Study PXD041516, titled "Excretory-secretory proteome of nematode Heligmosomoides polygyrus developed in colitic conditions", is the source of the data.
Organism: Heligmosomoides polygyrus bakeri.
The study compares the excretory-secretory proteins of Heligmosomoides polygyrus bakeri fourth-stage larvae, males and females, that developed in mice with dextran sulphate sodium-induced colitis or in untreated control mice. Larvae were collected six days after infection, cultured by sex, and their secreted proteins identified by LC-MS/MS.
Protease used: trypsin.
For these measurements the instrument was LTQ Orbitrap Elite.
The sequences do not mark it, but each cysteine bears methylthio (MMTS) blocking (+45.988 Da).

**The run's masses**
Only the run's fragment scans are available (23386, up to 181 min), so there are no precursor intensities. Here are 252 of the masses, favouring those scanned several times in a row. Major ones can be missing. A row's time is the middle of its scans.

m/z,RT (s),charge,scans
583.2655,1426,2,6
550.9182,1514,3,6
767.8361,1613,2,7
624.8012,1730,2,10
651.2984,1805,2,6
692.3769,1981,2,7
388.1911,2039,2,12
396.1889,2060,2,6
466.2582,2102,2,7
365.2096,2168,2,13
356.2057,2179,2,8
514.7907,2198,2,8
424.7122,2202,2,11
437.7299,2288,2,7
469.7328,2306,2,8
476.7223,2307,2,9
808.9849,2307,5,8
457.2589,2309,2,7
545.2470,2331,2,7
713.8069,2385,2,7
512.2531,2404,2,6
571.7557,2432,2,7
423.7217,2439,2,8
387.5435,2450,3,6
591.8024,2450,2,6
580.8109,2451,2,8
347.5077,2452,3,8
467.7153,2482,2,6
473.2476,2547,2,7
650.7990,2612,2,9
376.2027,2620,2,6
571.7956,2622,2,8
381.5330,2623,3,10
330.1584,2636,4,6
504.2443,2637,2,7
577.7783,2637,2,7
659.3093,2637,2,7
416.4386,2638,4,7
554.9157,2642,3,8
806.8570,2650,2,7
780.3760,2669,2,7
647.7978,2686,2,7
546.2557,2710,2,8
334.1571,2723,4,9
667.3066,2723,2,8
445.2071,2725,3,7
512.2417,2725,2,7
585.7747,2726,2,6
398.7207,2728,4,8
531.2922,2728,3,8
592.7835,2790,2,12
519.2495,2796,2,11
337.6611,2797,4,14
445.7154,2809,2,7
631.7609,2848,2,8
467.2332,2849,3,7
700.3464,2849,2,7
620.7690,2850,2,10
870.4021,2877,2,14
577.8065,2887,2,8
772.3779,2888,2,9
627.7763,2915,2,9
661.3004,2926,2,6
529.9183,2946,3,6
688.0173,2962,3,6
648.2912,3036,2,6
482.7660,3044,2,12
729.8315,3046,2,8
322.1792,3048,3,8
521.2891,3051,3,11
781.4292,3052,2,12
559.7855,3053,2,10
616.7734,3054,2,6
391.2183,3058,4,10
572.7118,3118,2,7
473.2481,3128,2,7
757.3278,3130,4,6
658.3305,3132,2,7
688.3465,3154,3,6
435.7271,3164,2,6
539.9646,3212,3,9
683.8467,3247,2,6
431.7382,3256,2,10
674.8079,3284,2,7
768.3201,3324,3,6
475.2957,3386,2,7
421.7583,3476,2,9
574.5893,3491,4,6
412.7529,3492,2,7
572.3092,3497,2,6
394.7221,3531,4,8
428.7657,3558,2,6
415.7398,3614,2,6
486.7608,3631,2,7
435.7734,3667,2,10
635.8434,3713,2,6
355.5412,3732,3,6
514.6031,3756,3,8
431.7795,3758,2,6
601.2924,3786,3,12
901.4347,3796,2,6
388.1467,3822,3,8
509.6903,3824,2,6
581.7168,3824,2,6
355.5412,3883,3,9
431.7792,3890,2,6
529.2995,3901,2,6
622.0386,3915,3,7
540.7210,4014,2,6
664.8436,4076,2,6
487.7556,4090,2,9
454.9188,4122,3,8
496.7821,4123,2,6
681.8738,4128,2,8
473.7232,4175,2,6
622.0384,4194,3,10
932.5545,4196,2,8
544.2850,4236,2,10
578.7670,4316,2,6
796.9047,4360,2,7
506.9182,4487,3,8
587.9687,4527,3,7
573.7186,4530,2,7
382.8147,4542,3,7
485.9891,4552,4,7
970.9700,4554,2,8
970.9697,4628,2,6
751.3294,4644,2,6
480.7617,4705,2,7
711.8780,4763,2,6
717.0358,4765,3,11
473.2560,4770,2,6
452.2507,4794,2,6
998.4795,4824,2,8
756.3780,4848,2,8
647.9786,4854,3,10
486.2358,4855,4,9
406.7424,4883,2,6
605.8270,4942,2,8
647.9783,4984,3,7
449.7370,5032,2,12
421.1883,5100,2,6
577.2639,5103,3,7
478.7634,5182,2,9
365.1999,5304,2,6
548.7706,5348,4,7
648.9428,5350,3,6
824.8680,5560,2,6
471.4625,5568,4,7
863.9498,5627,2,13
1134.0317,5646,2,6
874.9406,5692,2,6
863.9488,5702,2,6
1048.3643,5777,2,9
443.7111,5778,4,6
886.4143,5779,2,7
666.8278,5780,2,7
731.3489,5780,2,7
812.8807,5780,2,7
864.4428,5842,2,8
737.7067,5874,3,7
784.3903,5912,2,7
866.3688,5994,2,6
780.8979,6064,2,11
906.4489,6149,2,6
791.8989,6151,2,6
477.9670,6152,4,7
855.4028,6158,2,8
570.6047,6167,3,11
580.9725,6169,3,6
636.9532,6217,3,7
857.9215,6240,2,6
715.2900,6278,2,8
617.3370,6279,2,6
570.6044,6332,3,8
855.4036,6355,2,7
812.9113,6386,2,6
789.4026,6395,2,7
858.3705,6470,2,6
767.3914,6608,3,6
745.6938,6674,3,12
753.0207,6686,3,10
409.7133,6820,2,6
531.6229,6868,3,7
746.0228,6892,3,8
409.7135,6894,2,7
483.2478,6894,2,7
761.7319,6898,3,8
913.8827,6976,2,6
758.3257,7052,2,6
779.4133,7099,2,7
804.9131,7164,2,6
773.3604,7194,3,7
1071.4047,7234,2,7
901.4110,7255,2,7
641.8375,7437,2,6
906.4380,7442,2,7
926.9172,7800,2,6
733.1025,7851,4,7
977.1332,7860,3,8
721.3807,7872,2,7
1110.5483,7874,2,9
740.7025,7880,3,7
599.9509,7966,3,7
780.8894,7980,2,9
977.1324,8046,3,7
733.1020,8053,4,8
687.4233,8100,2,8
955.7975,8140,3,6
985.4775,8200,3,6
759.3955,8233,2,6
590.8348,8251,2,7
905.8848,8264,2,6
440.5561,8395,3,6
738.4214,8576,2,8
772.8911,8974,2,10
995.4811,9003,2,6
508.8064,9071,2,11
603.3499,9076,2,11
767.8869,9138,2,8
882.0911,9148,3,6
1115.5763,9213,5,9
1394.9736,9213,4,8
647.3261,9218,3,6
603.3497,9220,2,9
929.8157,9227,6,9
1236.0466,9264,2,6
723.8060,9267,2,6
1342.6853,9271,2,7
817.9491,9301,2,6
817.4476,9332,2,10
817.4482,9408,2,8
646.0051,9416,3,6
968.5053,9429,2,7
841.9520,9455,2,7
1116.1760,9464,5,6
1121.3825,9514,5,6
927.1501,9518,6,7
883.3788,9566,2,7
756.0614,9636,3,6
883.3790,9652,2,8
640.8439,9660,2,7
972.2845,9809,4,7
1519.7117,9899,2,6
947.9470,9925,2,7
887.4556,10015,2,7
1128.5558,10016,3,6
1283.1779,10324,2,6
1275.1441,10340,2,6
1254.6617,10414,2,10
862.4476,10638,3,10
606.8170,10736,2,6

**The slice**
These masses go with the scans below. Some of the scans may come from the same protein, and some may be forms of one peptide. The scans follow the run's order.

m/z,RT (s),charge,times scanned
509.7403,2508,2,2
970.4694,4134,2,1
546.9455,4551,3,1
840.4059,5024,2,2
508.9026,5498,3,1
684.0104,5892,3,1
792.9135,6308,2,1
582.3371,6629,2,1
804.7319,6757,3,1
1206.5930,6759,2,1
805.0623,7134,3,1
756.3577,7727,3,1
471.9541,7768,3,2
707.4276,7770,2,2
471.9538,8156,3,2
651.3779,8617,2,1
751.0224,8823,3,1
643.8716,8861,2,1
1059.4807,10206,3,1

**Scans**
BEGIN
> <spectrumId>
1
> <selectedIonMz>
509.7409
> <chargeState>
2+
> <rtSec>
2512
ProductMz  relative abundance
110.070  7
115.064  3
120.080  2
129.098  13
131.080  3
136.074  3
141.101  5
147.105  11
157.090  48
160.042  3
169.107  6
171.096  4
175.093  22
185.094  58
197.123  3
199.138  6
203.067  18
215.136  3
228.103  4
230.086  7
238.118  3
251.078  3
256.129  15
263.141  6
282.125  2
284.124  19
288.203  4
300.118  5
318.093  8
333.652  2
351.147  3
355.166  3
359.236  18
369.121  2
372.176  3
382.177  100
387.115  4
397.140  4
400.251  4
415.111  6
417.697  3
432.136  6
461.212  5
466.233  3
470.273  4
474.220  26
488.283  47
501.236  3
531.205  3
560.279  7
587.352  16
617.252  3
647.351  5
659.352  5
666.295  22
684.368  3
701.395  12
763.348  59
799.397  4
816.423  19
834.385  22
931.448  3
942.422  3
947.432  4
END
Matched peaks:
- 203.07: b(2)
- 288.20: y(2)
- 318.09: b(3)
- 415.11: b(4)-NH3
- 432.14: b(4)
- 470.27: y(4)-H2O
- 488.28: y(4)
- 501.24: prec-NH3++
- 531.21: b(5)
- 587.35: y(5)
- 684.37: y(6)-NH3
- 701.40: y(6)
- 799.40: y(7)-NH3
- 816.42: y(7)
- 931.45: y(8)
Interpretation: SDDNVEALR
Chance of being right: 0.90
Other candidates: n/a
Protein: Lethal protein 754 (HPBE_LOCUS22662, A0A3P8GT30)

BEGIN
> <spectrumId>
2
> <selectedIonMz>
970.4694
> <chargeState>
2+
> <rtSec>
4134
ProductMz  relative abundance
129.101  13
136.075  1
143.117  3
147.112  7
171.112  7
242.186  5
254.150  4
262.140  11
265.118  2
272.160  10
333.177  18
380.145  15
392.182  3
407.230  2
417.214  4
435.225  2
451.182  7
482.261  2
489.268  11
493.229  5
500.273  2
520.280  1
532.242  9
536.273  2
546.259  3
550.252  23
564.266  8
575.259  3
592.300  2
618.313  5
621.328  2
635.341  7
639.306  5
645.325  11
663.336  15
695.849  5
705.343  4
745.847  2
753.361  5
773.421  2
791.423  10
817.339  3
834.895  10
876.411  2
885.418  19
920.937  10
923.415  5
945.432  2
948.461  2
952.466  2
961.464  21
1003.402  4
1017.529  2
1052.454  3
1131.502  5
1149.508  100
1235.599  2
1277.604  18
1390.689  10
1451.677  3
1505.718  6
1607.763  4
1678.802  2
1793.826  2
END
Matched peaks:
- 129.10: y(1)-H2O
- 136.08: imm Y
- 143.12: a(2)
- 147.11: y(1)
- 171.11: b(2)
- 242.19: internal-LK
- 254.15: b(3)-H2O
- 262.14: y(2)
- 265.12: internal-TY
- 272.16: b(3)
- 333.18: y(3)
- 380.15: internal-TYD
- 392.18: internal-YDL
- 407.23: a(4)
- 417.21: b(4)-H2O
- 435.23: b(4)
- 451.18: internal-ATYD
- 489.27: y(5)
- 493.23: internal-TYDL
- 520.28: internal-YDLK
- 532.24: b(5)-H2O
- 550.25: b(5)
- 575.26: y(11)++
- 618.31: y(6)
- 635.34: a(6)
- 639.31: y(12)++
- 645.33: b(6)-H2O
- 663.34: b(6)
- 695.85: y(13)++
- 705.34: y(7)
- 745.85: b(14)-H2O++
- 753.36: y(14)++
- 773.42: b(7)-H2O
- 791.42: b(7)
- 834.90: y(15)++
- 876.41: y(16)-H2O++
- 885.42: y(16)++
- 920.94: y(17)++
- 923.42: y(9)
- 961.46: prec-H2O++
- 1017.53: b(9)
- 1052.45: y(10)
- 1131.50: y(11)-H2O
- 1149.51: y(11)
- 1235.60: b(11)
- 1277.60: y(12)
- 1390.69: y(13)
- 1451.68: b(13)
- 1505.72: y(14)
- 1607.76: b(15)
- 1678.80: b(16)
- 1793.83: b(17)
Interpretation: VATYDLKPEMSSEGVADK
Chance of being right: 0.99
Other candidates: n/a
Protein: phosphoglycerate mutase (2,3-diphosphoglycerate-independent) (HPBE_LOCUS16338, A0A183G4B0)

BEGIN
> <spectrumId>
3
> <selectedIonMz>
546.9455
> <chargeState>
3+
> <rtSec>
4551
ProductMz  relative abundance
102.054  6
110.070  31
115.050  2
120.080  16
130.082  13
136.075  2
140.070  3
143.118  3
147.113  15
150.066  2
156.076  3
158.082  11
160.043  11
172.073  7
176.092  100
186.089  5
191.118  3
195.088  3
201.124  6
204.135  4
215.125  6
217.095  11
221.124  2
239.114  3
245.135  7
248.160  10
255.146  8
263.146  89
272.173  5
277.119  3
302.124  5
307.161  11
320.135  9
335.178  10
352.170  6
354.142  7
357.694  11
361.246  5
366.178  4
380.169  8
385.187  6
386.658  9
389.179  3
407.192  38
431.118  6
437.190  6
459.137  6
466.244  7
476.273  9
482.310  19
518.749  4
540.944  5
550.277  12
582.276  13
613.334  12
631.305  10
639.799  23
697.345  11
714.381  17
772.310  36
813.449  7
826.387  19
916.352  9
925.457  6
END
Matched peaks:
- 102.05: imm E
- 110.07: imm H
- 115.05: b(2)
- 120.08: imm F
- 147.11: y(1)
- 172.07: b(3)
- 186.09: internal-GGA
- 248.16: y(2)
- 354.14: internal-THD
- 357.69: y(6)++
- 361.25: y(3)
- 366.18: internal-HDI
- 380.17: b(5)
- 437.19: b(6)
- 476.27: y(4)
- 540.94: prec-H2O+++
- 550.28: b(7)
- 613.33: y(5)
- 639.80: b(13)++
- 697.35: b(8)
- 714.38: y(6)
- 813.45: y(7)
- 826.39: b(9)
- 925.46: b(10)
Interpretation: GGGAHGIFEVTHDITK
Chance of being right: 0.99
Other candidates: n/a
Protein: Catalase (HPBE_LOCUS21153, A0A3P8CQM1)

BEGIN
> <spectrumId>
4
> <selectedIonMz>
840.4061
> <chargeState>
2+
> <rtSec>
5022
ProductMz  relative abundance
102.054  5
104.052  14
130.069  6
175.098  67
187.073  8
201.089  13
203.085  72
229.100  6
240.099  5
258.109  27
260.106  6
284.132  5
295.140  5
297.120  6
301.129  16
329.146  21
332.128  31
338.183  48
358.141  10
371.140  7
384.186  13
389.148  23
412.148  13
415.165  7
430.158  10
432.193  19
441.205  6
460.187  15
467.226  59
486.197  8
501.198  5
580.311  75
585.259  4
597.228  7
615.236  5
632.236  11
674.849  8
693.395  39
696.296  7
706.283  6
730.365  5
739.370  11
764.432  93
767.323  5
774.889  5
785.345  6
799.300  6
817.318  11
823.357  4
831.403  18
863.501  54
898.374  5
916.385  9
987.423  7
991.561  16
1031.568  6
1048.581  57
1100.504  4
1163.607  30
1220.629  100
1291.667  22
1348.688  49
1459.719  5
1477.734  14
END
Matched peaks:
- 102.05: imm E
- 104.05: imm M
- 187.07: internal-EG
- 201.09: internal-AE
- 203.09: b(2)
- 240.10: internal-AEG-H2O
- 258.11: internal-AEG
- 329.15: internal-AEGA
- 332.13: b(3)
- 338.18: y(2)
- 371.14: b(4)-H2O
- 389.15: b(4)
- 432.19: a(5)
- 460.19: b(5)
- 467.23: y(3)
- 580.31: y(4)
- 632.24: b(7)
- 674.85: y(13)++
- 693.40: y(5)
- 730.37: y(14)-H2O++
- 739.37: y(14)++
- 764.43: y(6)
- 774.89: y(15)++
- 799.30: b(9)-H2O
- 817.32: b(9)
- 831.40: prec-H2O++
- 863.50: y(7)
- 898.37: b(10)-H2O
- 916.39: b(10)
- 987.42: b(11)
- 991.56: y(8)
- 1048.58: y(9)
- 1100.50: b(12)
- 1163.61: y(10)
- 1220.63: y(11)
- 1291.67: y(12)
- 1348.69: y(13)
- 1459.72: y(14)-H2O
- 1477.73: y(14)
Interpretation: MAEGAGDGQVAIIEYR
Chance of being right: 0.99
Other candidates: n/a
Protein: Large ribosomal subunit protein uL10 (HPBE_LOCUS182, A0A183F257)

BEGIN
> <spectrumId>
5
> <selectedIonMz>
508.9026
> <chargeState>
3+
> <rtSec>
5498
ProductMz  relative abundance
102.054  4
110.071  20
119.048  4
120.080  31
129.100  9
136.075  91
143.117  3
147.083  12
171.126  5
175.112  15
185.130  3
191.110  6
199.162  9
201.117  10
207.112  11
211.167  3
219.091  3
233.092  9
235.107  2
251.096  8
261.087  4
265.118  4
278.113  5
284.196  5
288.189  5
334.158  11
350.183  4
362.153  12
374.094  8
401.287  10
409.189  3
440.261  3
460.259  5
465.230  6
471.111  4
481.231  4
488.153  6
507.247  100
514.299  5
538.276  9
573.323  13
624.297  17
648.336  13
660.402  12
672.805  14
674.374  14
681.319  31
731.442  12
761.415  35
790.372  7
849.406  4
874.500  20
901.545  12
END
Matched peaks:
- 110.07: imm H
- 136.08: imm Y
- 261.09: b(2)-NH3
- 278.11: b(2)
- 374.09: internal-SCH
- 401.29: y(3)
- 624.30: y(11)++
- 672.81: y(12)-NH3++
- 681.32: y(12)++
- 761.42: y(7)
- 874.50: y(8)
Interpretation: YNSCHLSTGDLLR
Chance of being right: 0.95
Other candidates: n/a
Protein: Lethal protein 754 (HPBE_LOCUS22662, A0A3P8GT30)

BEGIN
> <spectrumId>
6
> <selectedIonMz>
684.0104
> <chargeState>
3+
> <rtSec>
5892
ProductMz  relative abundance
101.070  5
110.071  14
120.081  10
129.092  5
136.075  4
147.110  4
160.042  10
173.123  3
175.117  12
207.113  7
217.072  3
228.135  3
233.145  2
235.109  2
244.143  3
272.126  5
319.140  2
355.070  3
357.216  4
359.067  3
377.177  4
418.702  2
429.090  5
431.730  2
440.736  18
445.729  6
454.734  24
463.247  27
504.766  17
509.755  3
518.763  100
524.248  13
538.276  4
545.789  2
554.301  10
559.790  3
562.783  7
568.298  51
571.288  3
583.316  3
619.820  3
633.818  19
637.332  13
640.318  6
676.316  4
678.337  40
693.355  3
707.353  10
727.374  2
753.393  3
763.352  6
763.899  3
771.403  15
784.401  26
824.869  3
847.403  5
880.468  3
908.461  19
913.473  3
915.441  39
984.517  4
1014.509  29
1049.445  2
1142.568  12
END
Matched peaks:
- 101.07: imm Q
- 110.07: imm H
- 120.08: imm F
- 175.12: y(1)
- 207.11: internal-FS-CO
- 228.14: internal-QV
- 235.11: internal-FS
- 377.18: y(3)
- 445.73: b(8)-H2O++
- 454.73: b(8)++
- 509.76: b(9)-H2O++
- 518.76: b(9)++
- 524.25: y(4)
- 559.79: b(10)-NH3++
- 562.78: y(9)-H2O++
- 568.30: b(10)++
- 583.32: b(5)
- 633.82: b(11)++
- 637.33: y(5)
- 640.32: y(10)++
- 678.34: prec-NH3+++
- 707.35: b(12)++
- 753.39: b(7)-H2O
- 763.90: b(13)++
- 771.40: b(7)
- 784.40: y(6)
- 847.40: y(14)++
- 880.47: a(8)
- 908.46: b(8)
- 915.44: y(7)
- 1014.51: y(8)
- 1142.57: y(9)
Interpretation: SLRPESTHQVMFLFSDR
Chance of being right: 0.99
Other candidates: n/a
Protein: Catalase (HPBE_LOCUS21153, A0A3P8CQM1)

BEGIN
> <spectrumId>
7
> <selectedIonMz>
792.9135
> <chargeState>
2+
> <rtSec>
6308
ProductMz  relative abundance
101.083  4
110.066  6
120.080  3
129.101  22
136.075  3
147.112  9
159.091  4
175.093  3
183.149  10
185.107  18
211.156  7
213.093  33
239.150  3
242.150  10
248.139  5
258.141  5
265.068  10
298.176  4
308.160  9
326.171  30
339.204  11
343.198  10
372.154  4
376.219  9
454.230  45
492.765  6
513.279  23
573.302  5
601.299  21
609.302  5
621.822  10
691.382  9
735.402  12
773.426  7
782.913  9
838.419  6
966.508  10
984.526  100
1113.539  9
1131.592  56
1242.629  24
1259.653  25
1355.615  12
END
Matched peaks:
- 120.08: imm F
- 129.10: y(1)-H2O
- 147.11: y(1)
- 242.15: internal-IQ
- 258.14: y(2)-NH3
- 298.18: a(3)
- 308.16: b(3)-H2O
- 326.17: b(3)
- 339.20: internal-PIQ
- 376.22: y(3)
- 454.23: b(4)
- 492.77: y(8)++
- 513.28: y(4)
- 573.30: a(5)
- 601.30: b(5)
- 621.82: y(10)-NH3++
- 735.40: y(12)++
- 773.43: y(6)
- 966.51: y(8)-H2O
- 984.53: y(8)
- 1131.59: y(9)
- 1242.63: y(10)-NH3
- 1259.65: y(10)
Interpretation: DPIQFPNFIHTQK
Chance of being right: 0.99
Other candidates: n/a
Protein: Catalase (HPBE_LOCUS21153, A0A3P8CQM1)

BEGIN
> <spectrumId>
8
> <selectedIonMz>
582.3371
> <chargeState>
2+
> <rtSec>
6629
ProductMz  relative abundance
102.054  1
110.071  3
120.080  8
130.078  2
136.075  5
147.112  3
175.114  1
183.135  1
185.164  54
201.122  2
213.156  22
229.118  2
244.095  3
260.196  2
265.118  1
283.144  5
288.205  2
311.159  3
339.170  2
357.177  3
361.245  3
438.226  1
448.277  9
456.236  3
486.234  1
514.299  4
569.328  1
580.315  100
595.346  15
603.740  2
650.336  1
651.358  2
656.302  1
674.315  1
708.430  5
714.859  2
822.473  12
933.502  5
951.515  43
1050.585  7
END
Matched peaks:
- 102.05: imm E
- 120.08: imm F
- 147.11: y(1)
- 185.16: a(2)
- 201.12: internal-VE-CO
- 229.12: internal-VE
- 244.10: internal-EN
- 260.20: y(2)
- 357.18: internal-ENI
- 361.25: y(3)
- 448.28: y(4)
- 569.33: b(5)
- 595.35: y(5)
- 708.43: y(6)
- 822.47: y(7)
- 933.50: y(8)-H2O
- 951.52: y(8)
- 1050.59: y(9)
Interpretation: LVENIFSTLK
Chance of being right: 0.99
Other candidates: n/a
Protein: Catalase (HPBE_LOCUS21153, A0A3P8CQM1)

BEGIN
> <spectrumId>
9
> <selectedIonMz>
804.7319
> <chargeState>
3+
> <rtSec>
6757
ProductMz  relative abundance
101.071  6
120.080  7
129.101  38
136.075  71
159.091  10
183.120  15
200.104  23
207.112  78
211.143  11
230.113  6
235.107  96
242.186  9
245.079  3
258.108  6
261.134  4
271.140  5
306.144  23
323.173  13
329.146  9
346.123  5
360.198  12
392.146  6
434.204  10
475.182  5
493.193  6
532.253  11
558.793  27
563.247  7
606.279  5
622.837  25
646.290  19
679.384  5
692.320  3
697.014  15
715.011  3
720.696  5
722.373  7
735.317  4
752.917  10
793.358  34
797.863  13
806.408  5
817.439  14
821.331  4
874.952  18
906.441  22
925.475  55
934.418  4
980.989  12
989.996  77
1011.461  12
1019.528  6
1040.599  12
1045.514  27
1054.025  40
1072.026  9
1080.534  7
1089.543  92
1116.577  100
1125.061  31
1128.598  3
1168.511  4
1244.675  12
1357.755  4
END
Matched peaks:
- 101.07: imm Q
- 120.08: imm F
- 136.08: imm Y
- 200.10: internal-AQ
- 207.11: a(2)
- 211.14: internal-PI
- 230.11: internal-QE-CO
- 235.11: b(2)
- 242.19: internal-LK
- 258.11: internal-QE
- 271.14: internal-AAQ
- 306.14: b(3)
- 329.15: internal-AQE
- 346.12: internal-ETD
- 360.20: y(3)
- 392.15: internal-DEF
- 434.20: b(4)
- 493.19: internal-TDEF
- 532.25: y(5)
- 558.79: y(10)++
- 563.25: b(5)
- 622.84: y(11)++
- 646.29: y(6)
- 679.38: y(12)++
- 752.92: y(13)++
- 793.36: y(7)
- 817.44: y(14)++
- 874.95: y(15)++
- 906.44: y(8)
- 925.48: y(16)++
- 980.99: y(17)-H2O++
- 990.00: y(17)++
- 1019.53: y(9)
- 1045.51: y(18)-NH3++
- 1054.03: y(18)++
- 1080.53: y(19)-H2O++
- 1089.54: y(19)++
- 1116.58: y(10)
- 1125.06: y(20)++
- 1168.51: b(10)
- 1244.68: y(11)
- 1357.76: y(12)
Interpretation: YAAQETDEFLKPIIFNGDNAR
Chance of being right: 0.99
Other candidates: n/a
Protein: phosphoglycerate mutase (2,3-diphosphoglycerate-independent) (HPBE_LOCUS16338, A0A183G4B0)

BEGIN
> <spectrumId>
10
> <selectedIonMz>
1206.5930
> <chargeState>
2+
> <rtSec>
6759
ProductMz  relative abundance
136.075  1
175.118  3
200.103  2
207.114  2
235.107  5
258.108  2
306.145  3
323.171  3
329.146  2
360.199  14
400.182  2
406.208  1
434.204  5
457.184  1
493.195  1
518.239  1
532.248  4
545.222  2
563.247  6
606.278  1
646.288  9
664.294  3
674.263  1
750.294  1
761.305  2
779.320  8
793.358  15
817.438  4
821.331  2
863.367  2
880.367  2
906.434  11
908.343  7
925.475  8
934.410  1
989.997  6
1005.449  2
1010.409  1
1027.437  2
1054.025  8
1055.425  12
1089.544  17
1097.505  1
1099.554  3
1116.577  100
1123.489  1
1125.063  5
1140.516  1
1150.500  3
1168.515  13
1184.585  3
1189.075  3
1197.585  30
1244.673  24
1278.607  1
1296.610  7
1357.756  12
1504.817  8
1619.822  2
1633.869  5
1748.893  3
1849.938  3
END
Same neutral mass as scan 9, in a different charge state and at about the same time. Shared peaks include scan 9's y(11), y(12), y(14)++, y(16)++, y(17)++, y(18)++, y(19)++ and y(20)++.
Matched peaks:
- 136.08: imm Y
- 175.12: y(1)
- 200.10: internal-AQ
- 207.11: a(2)
- 235.11: b(2)
- 258.11: internal-QE
- 306.15: b(3)
- 329.15: internal-AQE
- 360.20: y(3)
- 400.18: internal-AAQE
- 406.21: a(4)
- 434.20: b(4)
- 493.20: internal-TDEF
- 532.25: y(5)
- 563.25: b(5)
- 646.29: y(6)
- 664.29: b(6)
- 761.31: b(7)-H2O
- 779.32: b(7)
- 793.36: y(7)
- 817.44: y(14)++
- 906.43: y(8)
- 925.48: y(16)++
- 990.00: y(17)++
- 1027.44: a(9)
- 1054.03: y(18)++
- 1055.43: b(9)
- 1089.54: y(19)++
- 1099.55: y(10)-NH3
- 1116.58: y(10)
- 1125.06: y(20)++
- 1140.52: a(10)
- 1150.50: b(10)-H2O
- 1168.52: b(10)
- 1197.59: prec-H2O++
- 1244.67: y(11)
- 1278.61: b(11)-H2O
- 1296.61: b(11)
- 1357.76: y(12)
- 1504.82: y(13)
- 1619.82: b(14)
- 1633.87: y(14)
- 1748.89: y(15)
- 1849.94: y(16)
Interpretation: YAAQETDEFLKPIIFNGDNAR
Chance of being right: 0.99
Other candidates: n/a
Protein: phosphoglycerate mutase (2,3-diphosphoglycerate-independent) (HPBE_LOCUS16338, A0A183G4B0)

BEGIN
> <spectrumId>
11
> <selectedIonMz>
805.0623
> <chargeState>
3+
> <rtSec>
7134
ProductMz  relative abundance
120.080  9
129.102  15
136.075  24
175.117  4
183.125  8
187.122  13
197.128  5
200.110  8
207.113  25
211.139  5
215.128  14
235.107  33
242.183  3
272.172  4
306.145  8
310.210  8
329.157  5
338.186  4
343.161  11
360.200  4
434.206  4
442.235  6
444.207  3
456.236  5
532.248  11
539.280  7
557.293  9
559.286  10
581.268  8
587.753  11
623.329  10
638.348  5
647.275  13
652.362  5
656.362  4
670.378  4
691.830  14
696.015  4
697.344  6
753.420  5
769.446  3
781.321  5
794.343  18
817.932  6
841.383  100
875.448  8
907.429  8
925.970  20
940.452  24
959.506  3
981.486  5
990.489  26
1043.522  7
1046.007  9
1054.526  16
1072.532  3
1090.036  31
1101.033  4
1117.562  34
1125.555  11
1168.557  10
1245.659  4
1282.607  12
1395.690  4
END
Relative to scan 9, this peptide measures about 0.99 Da heavier. Recurring here: scan 9's b(2), b(3), b(4), y(3) and y(5). Shifted by that mass, divided by the ion's charge: scan 9's y(6) to 647.28, y(7) to 794.34, y(8) to 907.43, y(10) to 1117.56, y(10)++ to 559.29.
Matched peaks:
- 120.08: imm F
- 136.08: imm Y
- 175.12: y(1)
- 207.11: a(2)
- 235.11: b(2)
- 306.15: b(3)
- 360.20: y(3)
- 434.21: b(4)
- 532.25: y(5)
- 559.29: y(10)++
- 623.33: y(11)++
- 647.28: y(6)
- 794.34: y(7)
- 817.93: y(14)++
- 875.45: y(15)++
- 907.43: y(8)
- 925.97: y(16)++
- 981.49: y(17)-H2O++
- 990.49: y(17)++
- 1046.01: y(18)-NH3++
- 1054.53: y(18)++
- 1090.04: y(19)++
- 1117.56: y(10)
- 1125.56: y(20)++
- 1245.66: y(11)
Interpretation: YAAQETDEFLKPIIFN[Deamidated]GDNAR
Chance of being right: 0.99
Other candidates: n/a
Protein: phosphoglycerate mutase (2,3-diphosphoglycerate-independent) (HPBE_LOCUS16338, A0A183G4B0)

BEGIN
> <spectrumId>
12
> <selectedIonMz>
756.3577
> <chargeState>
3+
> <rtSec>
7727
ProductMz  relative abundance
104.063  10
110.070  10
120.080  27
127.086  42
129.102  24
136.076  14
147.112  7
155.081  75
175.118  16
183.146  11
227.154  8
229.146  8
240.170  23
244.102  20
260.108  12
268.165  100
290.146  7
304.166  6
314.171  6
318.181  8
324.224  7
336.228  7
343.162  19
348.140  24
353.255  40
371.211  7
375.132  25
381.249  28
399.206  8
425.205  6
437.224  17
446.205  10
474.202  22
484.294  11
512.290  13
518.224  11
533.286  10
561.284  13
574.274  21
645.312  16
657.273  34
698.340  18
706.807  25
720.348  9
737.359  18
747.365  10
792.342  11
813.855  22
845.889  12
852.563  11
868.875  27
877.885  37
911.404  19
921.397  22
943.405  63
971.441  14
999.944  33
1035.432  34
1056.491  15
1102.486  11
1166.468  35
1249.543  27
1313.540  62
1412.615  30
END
Matched peaks:
- 110.07: imm H
- 120.08: imm F
- 127.09: a(2)
- 155.08: b(2)
- 175.12: y(1)
- 240.17: a(3)
- 260.11: internal-MQ
- 268.17: b(3)
- 290.15: y(2)
- 314.17: internal-DVV
- 343.16: internal-QDV
- 353.26: a(4)
- 375.13: internal-MQD
- 381.25: b(4)
- 474.20: internal-MQDV
- 484.29: a(5)
- 512.29: b(5)
- 518.22: y(8)++
- 574.27: y(4)
- 645.31: y(5)
- 657.27: y(10)++
- 706.81: y(11)++
- 737.36: b(7)-H2O
- 792.34: y(6)
- 813.86: y(13)++
- 845.89: y(14)-CH4SO++
- 868.88: y(14)-H2O++
- 877.89: y(14)++
- 911.40: y(15)-CH4SO++
- 921.40: y(7)
- 943.41: y(15)++
- 999.94: y(16)++
- 1035.43: y(8)
- 1056.49: y(17)++
- 1166.47: y(9)
- 1249.54: y(10)-CH4SO
- 1313.54: y(10)
- 1412.62: y(11)
Interpretation: GPLLMQDVVFMNEM[Oxidation]AHFDR isolated at M+1
Chance of being right: 0.99
Other candidates: n/a
Protein: Catalase (HPBE_LOCUS21153, A0A3P8CQM1)

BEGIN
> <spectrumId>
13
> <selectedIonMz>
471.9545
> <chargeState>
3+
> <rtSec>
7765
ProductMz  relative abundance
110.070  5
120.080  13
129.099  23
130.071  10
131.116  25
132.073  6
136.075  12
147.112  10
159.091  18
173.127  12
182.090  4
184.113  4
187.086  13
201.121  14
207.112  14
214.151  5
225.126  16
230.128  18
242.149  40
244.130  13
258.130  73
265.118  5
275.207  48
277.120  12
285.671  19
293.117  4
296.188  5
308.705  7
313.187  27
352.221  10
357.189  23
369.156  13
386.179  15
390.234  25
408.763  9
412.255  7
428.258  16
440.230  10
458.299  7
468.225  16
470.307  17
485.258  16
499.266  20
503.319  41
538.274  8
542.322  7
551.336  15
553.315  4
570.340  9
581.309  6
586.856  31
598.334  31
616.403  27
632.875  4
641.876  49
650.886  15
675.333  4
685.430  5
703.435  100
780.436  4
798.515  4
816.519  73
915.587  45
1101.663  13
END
Matched peaks:
- 147.11: y(1)
- 159.09: imm W
- 173.13: internal-LS-CO
- 201.12: internal-LS
- 225.13: b(2)-NH3
- 242.15: b(2)
- 244.13: internal-DK
- 275.21: y(2)
- 308.71: y(5)++
- 313.19: b(3)
- 352.22: y(6)++
- 357.19: internal-AWV
- 390.23: y(3)
- 408.76: y(7)++
- 458.30: y(8)++
- 499.27: b(4)
- 503.32: y(4)
- 551.34: y(9)++
- 570.34: a(5)
- 581.31: b(5)-NH3
- 586.86: y(10)++
- 598.33: b(5)
- 616.40: y(5)
- 641.88: y(11)-H2O++
- 650.89: y(11)++
- 685.43: y(6)-H2O
- 703.44: y(6)
- 780.44: b(7)-H2O
- 798.52: y(7)-H2O
- 816.52: y(7)
- 915.59: y(8)
- 1101.66: y(9)
Interpretation: IQAWVLSLLDKK
Chance of being right: 0.99
Other candidates: n/a
Protein: Large ribosomal subunit protein uL10 (HPBE_LOCUS182, A0A183F257)

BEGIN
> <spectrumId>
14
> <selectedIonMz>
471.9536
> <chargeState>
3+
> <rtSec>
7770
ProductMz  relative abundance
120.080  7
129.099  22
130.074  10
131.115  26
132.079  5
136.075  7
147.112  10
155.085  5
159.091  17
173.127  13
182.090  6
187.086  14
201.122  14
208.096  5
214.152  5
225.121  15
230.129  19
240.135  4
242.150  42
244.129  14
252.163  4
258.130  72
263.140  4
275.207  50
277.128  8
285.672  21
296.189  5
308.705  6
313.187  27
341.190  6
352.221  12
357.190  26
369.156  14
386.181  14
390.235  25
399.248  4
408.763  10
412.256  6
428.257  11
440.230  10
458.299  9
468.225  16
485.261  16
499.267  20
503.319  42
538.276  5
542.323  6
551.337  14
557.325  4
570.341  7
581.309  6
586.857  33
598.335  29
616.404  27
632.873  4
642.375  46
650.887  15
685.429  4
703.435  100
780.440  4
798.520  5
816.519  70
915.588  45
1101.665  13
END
The same precursor as scan 13 and at about the same time. The peaks in common include that scan's y(7), y(7)++, y(8), y(8)++, y(9), y(9)++, y(10)++ and y(11)++.
Matched peaks:
- 147.11: y(1)
- 159.09: imm W
- 173.13: internal-LS-CO
- 201.12: internal-LS
- 214.15: a(2)
- 225.12: b(2)-NH3
- 242.15: b(2)
- 244.13: internal-DK
- 252.16: y(4)++
- 275.21: y(2)
- 308.71: y(5)++
- 313.19: b(3)
- 352.22: y(6)++
- 357.19: internal-AWV
- 386.18: internal-QAW
- 390.24: y(3)
- 408.76: y(7)++
- 458.30: y(8)++
- 499.27: b(4)
- 503.32: y(4)
- 551.34: y(9)++
- 570.34: a(5)
- 581.31: b(5)-NH3
- 586.86: y(10)++
- 598.34: b(5)
- 616.40: y(5)
- 642.38: y(11)-NH3++
- 650.89: y(11)++
- 685.43: y(6)-H2O
- 703.44: y(6)
- 780.44: b(7)-H2O
- 816.52: y(7)
- 915.59: y(8)
- 1101.67: y(9)
Interpretation: IQAWVLSLLDKK
Chance of being right: 0.99
Other candidates: n/a
Protein: Large ribosomal subunit protein uL10 (HPBE_LOCUS182, A0A183F257)

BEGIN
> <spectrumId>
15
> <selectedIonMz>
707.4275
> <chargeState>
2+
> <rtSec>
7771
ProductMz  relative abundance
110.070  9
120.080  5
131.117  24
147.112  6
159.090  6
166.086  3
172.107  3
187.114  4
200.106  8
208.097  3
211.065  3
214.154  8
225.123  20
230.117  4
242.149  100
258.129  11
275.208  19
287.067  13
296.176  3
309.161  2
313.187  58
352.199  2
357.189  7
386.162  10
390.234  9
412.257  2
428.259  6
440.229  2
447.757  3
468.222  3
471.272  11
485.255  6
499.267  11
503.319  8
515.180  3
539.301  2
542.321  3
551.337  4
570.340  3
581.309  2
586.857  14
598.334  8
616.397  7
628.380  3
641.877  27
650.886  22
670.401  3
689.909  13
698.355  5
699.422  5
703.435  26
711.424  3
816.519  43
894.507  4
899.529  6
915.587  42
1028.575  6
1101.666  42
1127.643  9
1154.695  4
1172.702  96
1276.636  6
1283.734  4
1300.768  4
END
The same neutral mass as scan 13, in a different charge state and at about the same time. Shared peaks include scan 13's y(5), y(6), y(7), y(8), y(9), y(9)++, y(10)++ and y(11)++.
Matched peaks:
- 147.11: y(1)
- 159.09: imm W
- 214.15: a(2)
- 225.12: b(2)-NH3
- 242.15: b(2)
- 275.21: y(2)
- 313.19: b(3)
- 357.19: internal-AWV
- 390.23: y(3)
- 471.27: a(4)
- 499.27: b(4)
- 503.32: y(4)
- 551.34: y(9)++
- 570.34: a(5)
- 581.31: b(5)-NH3
- 586.86: y(10)++
- 598.33: b(5)
- 616.40: y(5)
- 641.88: y(11)-H2O++
- 650.89: y(11)++
- 703.44: y(6)
- 711.42: b(6)
- 816.52: y(7)
- 894.51: b(8)-NH3
- 915.59: y(8)
- 1101.67: y(9)
- 1154.70: y(10)-H2O
- 1172.70: y(10)
- 1283.73: y(11)-NH3
- 1300.77: y(11)
Interpretation: IQAWVLSLLDKK
Chance of being right: 0.99
Other candidates: n/a
Protein: Large ribosomal subunit protein uL10 (HPBE_LOCUS182, A0A183F257)

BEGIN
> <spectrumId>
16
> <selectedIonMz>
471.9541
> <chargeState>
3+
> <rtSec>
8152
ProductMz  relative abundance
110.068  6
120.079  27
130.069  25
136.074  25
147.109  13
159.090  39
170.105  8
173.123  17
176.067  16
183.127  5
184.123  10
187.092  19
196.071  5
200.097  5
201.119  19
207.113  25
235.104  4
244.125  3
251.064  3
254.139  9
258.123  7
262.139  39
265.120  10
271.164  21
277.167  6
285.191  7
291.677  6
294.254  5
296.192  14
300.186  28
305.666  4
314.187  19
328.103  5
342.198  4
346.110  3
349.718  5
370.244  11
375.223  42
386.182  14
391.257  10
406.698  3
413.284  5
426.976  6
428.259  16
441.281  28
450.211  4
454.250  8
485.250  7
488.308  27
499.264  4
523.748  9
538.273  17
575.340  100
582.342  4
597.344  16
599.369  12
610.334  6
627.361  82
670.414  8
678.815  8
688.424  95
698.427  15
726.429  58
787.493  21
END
Matched peaks:
- 159.09: imm W
- 258.12: internal-AW
- 262.14: y(2)
- 314.19: b(5)++
- 370.24: b(3)
- 375.22: y(3)
- 386.18: internal-QAW
- 413.28: a(4)
- 441.28: b(4)
- 485.25: internal-QAWV
- 488.31: y(4)
- 499.26: internal-IQAW
- 575.34: y(5)
- 599.37: a(5)
- 610.33: b(5)-NH3
- 627.36: b(5)
- 670.41: y(6)-H2O
- 688.42: y(6)
- 726.43: b(6)
- 787.49: y(7)
Interpretation: KIQAWVLSLLDK
Chance of being right: 0.99
Other candidates: n/a
Protein: Large ribosomal subunit protein uL10 (HPBE_LOCUS182, A0A183F257)

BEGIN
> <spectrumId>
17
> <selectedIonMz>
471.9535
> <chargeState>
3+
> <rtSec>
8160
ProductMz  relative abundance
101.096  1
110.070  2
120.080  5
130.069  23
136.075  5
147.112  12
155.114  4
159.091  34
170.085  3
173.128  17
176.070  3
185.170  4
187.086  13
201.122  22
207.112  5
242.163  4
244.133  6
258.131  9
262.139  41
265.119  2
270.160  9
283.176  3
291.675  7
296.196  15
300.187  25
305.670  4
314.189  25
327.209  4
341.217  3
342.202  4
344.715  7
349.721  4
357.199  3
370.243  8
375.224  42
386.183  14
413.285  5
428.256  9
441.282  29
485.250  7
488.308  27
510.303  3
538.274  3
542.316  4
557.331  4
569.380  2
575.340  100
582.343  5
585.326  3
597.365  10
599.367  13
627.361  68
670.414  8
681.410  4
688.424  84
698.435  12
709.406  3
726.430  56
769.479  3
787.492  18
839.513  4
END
Same precursor as scan 16 and at about the same time. Recurring here: that scan's b(5), b(6), y(2), y(3), y(4), y(5), y(6) and y(7).
Matched peaks:
- 147.11: y(1)
- 159.09: imm W
- 173.13: internal-LS-CO
- 201.12: internal-LS
- 262.14: y(2)
- 305.67: b(5)-NH3++
- 342.20: internal-LLD
- 344.72: y(6)++
- 370.24: b(3)
- 375.22: y(3)
- 386.18: internal-QAW
- 413.29: a(4)
- 441.28: b(4)
- 485.25: internal-QAWV
- 488.31: y(4)
- 557.33: y(5)-H2O
- 575.34: y(5)
- 599.37: a(5)
- 627.36: b(5)
- 670.41: y(6)-H2O
- 688.42: y(6)
- 698.44: a(6)
- 709.41: b(6)-NH3
- 726.43: b(6)
- 769.48: y(7)-H2O
- 787.49: y(7)
- 839.51: b(7)
Interpretation: KIQAWVLSLLDK
Chance of being right: 0.99
Other candidates: n/a
Protein: Large ribosomal subunit protein uL10 (HPBE_LOCUS182, A0A183F257)

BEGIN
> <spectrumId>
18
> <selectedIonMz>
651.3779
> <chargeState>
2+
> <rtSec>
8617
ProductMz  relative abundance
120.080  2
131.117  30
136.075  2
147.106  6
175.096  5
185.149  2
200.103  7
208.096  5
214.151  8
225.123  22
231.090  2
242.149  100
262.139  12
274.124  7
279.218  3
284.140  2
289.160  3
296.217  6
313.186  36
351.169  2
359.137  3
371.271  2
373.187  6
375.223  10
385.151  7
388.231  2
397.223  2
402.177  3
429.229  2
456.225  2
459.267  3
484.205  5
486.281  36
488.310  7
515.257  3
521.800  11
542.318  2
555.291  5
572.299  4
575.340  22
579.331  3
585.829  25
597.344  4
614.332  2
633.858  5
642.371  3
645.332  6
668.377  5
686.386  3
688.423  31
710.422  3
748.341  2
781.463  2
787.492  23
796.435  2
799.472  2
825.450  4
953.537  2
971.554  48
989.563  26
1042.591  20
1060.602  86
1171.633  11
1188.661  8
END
Against scan 17, the neutral mass is about 112.10 Da lighter. Shared peaks include scan 17's y(2), y(3), y(4), y(5), y(6) and y(7). Shifted by that mass: that scan's b(5) to 515.26 (b(4) here), b(6) to 614.33 (b(5) here).
Matched peaks:
- 200.10: internal-QA
- 225.12: b(2)-NH3
- 242.15: b(2)
- 262.14: y(2)
- 313.19: b(3)
- 373.19: internal-AW[Oxidation]V
- 375.22: y(3)
- 402.18: internal-QAW[Oxidation]
- 486.28: y(8)-H2O++
- 488.31: y(4)
- 515.26: b(4)
- 521.80: y(9)-H2O++
- 575.34: y(5)
- 585.83: y(10)-H2O++
- 614.33: b(5)
- 642.37: prec-H2O++
- 688.42: y(6)
- 787.49: y(7)
- 796.44: b(7)-H2O
- 971.55: y(8)-H2O
- 989.56: y(8)
- 1042.59: y(9)-H2O
- 1060.60: y(9)
- 1171.63: y(10)-NH3
- 1188.66: y(10)
Interpretation: IQAW[Oxidation]VLSLLDK
Chance of being right: 0.90
Other candidates: n/a
Protein: Large ribosomal subunit protein uL10 (HPBE_LOCUS182, A0A183F257)

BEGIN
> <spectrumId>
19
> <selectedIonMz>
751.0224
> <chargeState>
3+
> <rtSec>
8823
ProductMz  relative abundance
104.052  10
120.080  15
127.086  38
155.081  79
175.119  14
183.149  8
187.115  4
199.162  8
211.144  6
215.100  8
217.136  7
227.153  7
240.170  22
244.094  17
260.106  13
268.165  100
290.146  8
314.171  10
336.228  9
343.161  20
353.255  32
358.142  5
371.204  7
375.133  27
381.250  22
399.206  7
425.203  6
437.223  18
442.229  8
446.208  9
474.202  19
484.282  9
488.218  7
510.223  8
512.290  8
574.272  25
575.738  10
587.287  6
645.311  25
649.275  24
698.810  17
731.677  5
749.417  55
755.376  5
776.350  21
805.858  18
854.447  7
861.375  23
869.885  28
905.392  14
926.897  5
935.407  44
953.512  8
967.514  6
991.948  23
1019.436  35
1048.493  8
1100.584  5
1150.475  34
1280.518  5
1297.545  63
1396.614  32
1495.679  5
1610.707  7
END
Matched peaks:
- 104.05: imm M
- 120.08: imm F
- 127.09: a(2)
- 155.08: b(2)
- 175.12: y(1)
- 183.15: internal-PL-CO
- 211.14: internal-PL
- 240.17: a(3)
- 244.09: internal-QD
- 260.11: internal-MQ
- 268.17: b(3)
- 290.15: y(2)
- 314.17: internal-DVV
- 343.16: internal-QDV
- 353.26: a(4)
- 375.13: internal-MQD
- 381.25: b(4)
- 442.23: internal-QDVV
- 474.20: internal-MQDV
- 488.22: internal-LMQD
- 510.22: y(8)++
- 512.29: b(5)
- 574.27: y(4)
- 575.74: y(9)++
- 645.31: y(5)
- 649.28: y(10)++
- 698.81: y(11)++
- 731.68: y(18)+++
- 755.38: b(7)
- 776.35: y(6)
- 805.86: y(13)++
- 854.45: b(8)
- 861.38: y(14)-NH3++
- 869.89: y(14)++
- 905.39: y(7)
- 926.90: y(15)-NH3++
- 935.41: y(15)++
- 953.51: b(9)
- 991.95: y(16)++
- 1019.44: y(8)
- 1048.49: y(17)++
- 1100.58: b(10)
- 1150.48: y(9)
- 1280.52: y(10)-NH3
- 1297.55: y(10)
- 1396.61: y(11)
- 1495.68: y(12)
- 1610.71: y(13)
Interpretation: GPLLMQDVVFMNEMAHFDR isolated at M+1
Chance of being right: 0.99
Other candidates: n/a
Protein: Catalase (HPBE_LOCUS21153, A0A3P8CQM1)

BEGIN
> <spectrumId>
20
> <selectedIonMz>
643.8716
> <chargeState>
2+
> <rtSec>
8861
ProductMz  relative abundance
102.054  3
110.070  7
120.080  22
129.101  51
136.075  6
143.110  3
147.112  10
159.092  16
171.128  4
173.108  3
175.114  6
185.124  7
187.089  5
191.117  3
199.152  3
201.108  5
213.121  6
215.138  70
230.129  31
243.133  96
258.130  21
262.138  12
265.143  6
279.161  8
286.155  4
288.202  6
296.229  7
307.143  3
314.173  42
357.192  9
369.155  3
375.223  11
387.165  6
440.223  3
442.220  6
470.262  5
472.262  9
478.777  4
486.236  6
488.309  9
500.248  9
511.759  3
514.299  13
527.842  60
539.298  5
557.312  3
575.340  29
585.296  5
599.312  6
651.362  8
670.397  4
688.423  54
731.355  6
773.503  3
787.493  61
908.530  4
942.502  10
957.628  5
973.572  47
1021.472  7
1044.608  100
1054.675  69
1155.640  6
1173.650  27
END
Compared with scan 18, this peptide measures about 15.01 Da lighter. The peaks in common include that scan's y(2), y(3), y(4), y(5), y(6) and y(7). Moved by the same mass: scan 18's b(4) to 500.25, b(5) to 599.31, y(10) to 1173.65.
Matched peaks:
- 129.10: y(1)-H2O
- 147.11: y(1)
- 159.09: imm W
- 215.14: a(2)
- 243.13: b(2)
- 262.14: y(2)
- 286.16: internal-WV
- 314.17: b(3)
- 357.19: internal-AWV
- 375.22: y(3)
- 387.17: internal-Q[Deamidated]AW
- 478.78: y(8)-NH3++
- 486.24: internal-Q[Deamidated]AWV
- 488.31: y(4)
- 500.25: b(4)
- 514.30: y(9)-NH3++
- 575.34: y(5)
- 599.31: b(5)
- 688.42: y(6)
- 787.49: y(7)
- 973.57: y(8)
- 1044.61: y(9)
- 1155.64: y(10)-H2O
- 1173.65: y(10)
Interpretation: IQ[Deamidated]AWVLSLLDK
Chance of being right: 0.99
Other candidates: n/a
Protein: Large ribosomal subunit protein uL10 (HPBE_LOCUS182, A0A183F257)

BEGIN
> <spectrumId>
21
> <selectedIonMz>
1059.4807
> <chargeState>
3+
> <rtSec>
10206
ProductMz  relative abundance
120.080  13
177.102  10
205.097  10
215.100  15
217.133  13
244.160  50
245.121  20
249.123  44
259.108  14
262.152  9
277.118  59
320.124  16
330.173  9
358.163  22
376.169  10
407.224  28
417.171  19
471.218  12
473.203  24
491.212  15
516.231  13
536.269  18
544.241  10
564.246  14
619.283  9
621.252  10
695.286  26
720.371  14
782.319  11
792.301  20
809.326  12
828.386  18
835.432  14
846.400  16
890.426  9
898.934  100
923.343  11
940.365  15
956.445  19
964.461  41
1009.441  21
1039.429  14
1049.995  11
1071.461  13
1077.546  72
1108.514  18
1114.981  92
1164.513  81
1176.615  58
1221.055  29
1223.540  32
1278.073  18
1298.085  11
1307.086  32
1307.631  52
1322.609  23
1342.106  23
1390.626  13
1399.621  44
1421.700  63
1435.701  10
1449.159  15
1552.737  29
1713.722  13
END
Matched peaks:
- 120.08: imm F
- 249.12: a(2)
- 259.11: b(2)-H2O
- 277.12: b(2)
- 473.20: b(4)-H2O
- 491.21: b(4)
- 544.24: b(5)-H2O
- 782.32: y(6)
- 828.39: b(8)-H2O
- 846.40: b(8)
- 956.45: y(16)++
- 1009.44: y(8)
- 1071.46: y(18)++
- 1108.51: y(9)
- 1114.98: y(19)++
- 1164.51: y(20)++
- 1221.06: y(21)++
- 1223.54: y(10)
- 1278.07: y(22)++
- 1298.09: y(23)-NH3++
- 1322.61: y(11)
- 1342.11: y(24)++
- 1390.63: y(25)-H2O++
- 1399.62: y(25)++
- 1435.70: y(12)
- 1449.16: y(26)++
- 1713.72: y(14)
Interpretation: EFVDAGNLVSDDVVCELVDVNLNKDECK isolated at M+3
Chance of being right: 0.99
Other candidates: n/a
Protein: Lethal protein 754 (HPBE_LOCUS22662, A0A3P8GT30)

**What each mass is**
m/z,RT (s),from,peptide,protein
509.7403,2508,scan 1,SDDNVEALR,Lethal protein 754 (A0A3P8GT30)
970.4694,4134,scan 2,VATYDLKPEMSSEGVADK,"phosphoglycerate mutase (2,3-diphosphoglycerate-independent) (A0A183G4B0)"
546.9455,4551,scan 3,GGGAHGIFEVTHDITK,Catalase (A0A3P8CQM1)
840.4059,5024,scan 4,MAEGAGDGQVAIIEYR,Large ribosomal subunit protein uL10 (A0A183F257)
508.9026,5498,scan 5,YNSCHLSTGDLLR,Lethal protein 754 (A0A3P8GT30)
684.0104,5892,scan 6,SLRPESTHQVMFLFSDR,Catalase (A0A3P8CQM1)
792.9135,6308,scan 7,DPIQFPNFIHTQK,Catalase (A0A3P8CQM1)
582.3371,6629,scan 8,LVENIFSTLK,Catalase (A0A3P8CQM1)
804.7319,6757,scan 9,YAAQETDEFLKPIIFNGDNAR,"phosphoglycerate mutase (2,3-diphosphoglycerate-independent) (A0A183G4B0)"
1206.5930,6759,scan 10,YAAQETDEFLKPIIFNGDNAR,"phosphoglycerate mutase (2,3-diphosphoglycerate-independent) (A0A183G4B0)"
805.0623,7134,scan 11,YAAQETDEFLKPIIFN[Deamidated]GDNAR,"phosphoglycerate mutase (2,3-diphosphoglycerate-independent) (A0A183G4B0)"
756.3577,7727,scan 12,GPLLMQDVVFMNEM[Oxidation]AHFDR isolated at M+1,Catalase (A0A3P8CQM1)
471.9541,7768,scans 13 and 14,IQAWVLSLLDKK,Large ribosomal subunit protein uL10 (A0A183F257)
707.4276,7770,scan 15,IQAWVLSLLDKK,Large ribosomal subunit protein uL10 (A0A183F257)
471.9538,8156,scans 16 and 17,KIQAWVLSLLDK,Large ribosomal subunit protein uL10 (A0A183F257)
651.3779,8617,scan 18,IQAW[Oxidation]VLSLLDK,Large ribosomal subunit protein uL10 (A0A183F257)
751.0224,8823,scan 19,GPLLMQDVVFMNEMAHFDR isolated at M+1,Catalase (A0A3P8CQM1)
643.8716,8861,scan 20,IQ[Deamidated]AWVLSLLDK,Large ribosomal subunit protein uL10 (A0A183F257)
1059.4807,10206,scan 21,EFVDAGNLVSDDVVCELVDVNLNKDECK isolated at M+3,Lethal protein 754 (A0A3P8GT30)

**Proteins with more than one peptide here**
- Scans 1, 5 and 21: 3 peptides of Lethal protein 754 (HPBE_LOCUS22662, A0A3P8GT30). These scans cover residues 50-62, 77-104 and 182-190 of its 245 residues.
- Scans 2, 9, 10 and 11: 2 peptides of phosphoglycerate mutase (2,3-diphosphoglycerate-independent) (HPBE_LOCUS16338, A0A183G4B0). These scans cover residues 60-80 and 197-214 of its 348 residues.
- Scans 3, 6, 7, 8, 12 and 19: 5 peptides of Catalase (HPBE_LOCUS21153, A0A3P8CQM1). These scans cover residues 31-49, 61-76, 140-152, 170-186 and 440-449 of its 501 residues.
- Scans 4, 13, 14, 15, 16, 17, 18 and 20: 4 peptides of Large ribosomal subunit protein uL10 (HPBE_LOCUS182, A0A183F257). These scans cover residues 449-461 and 474-489 of its 511 residues.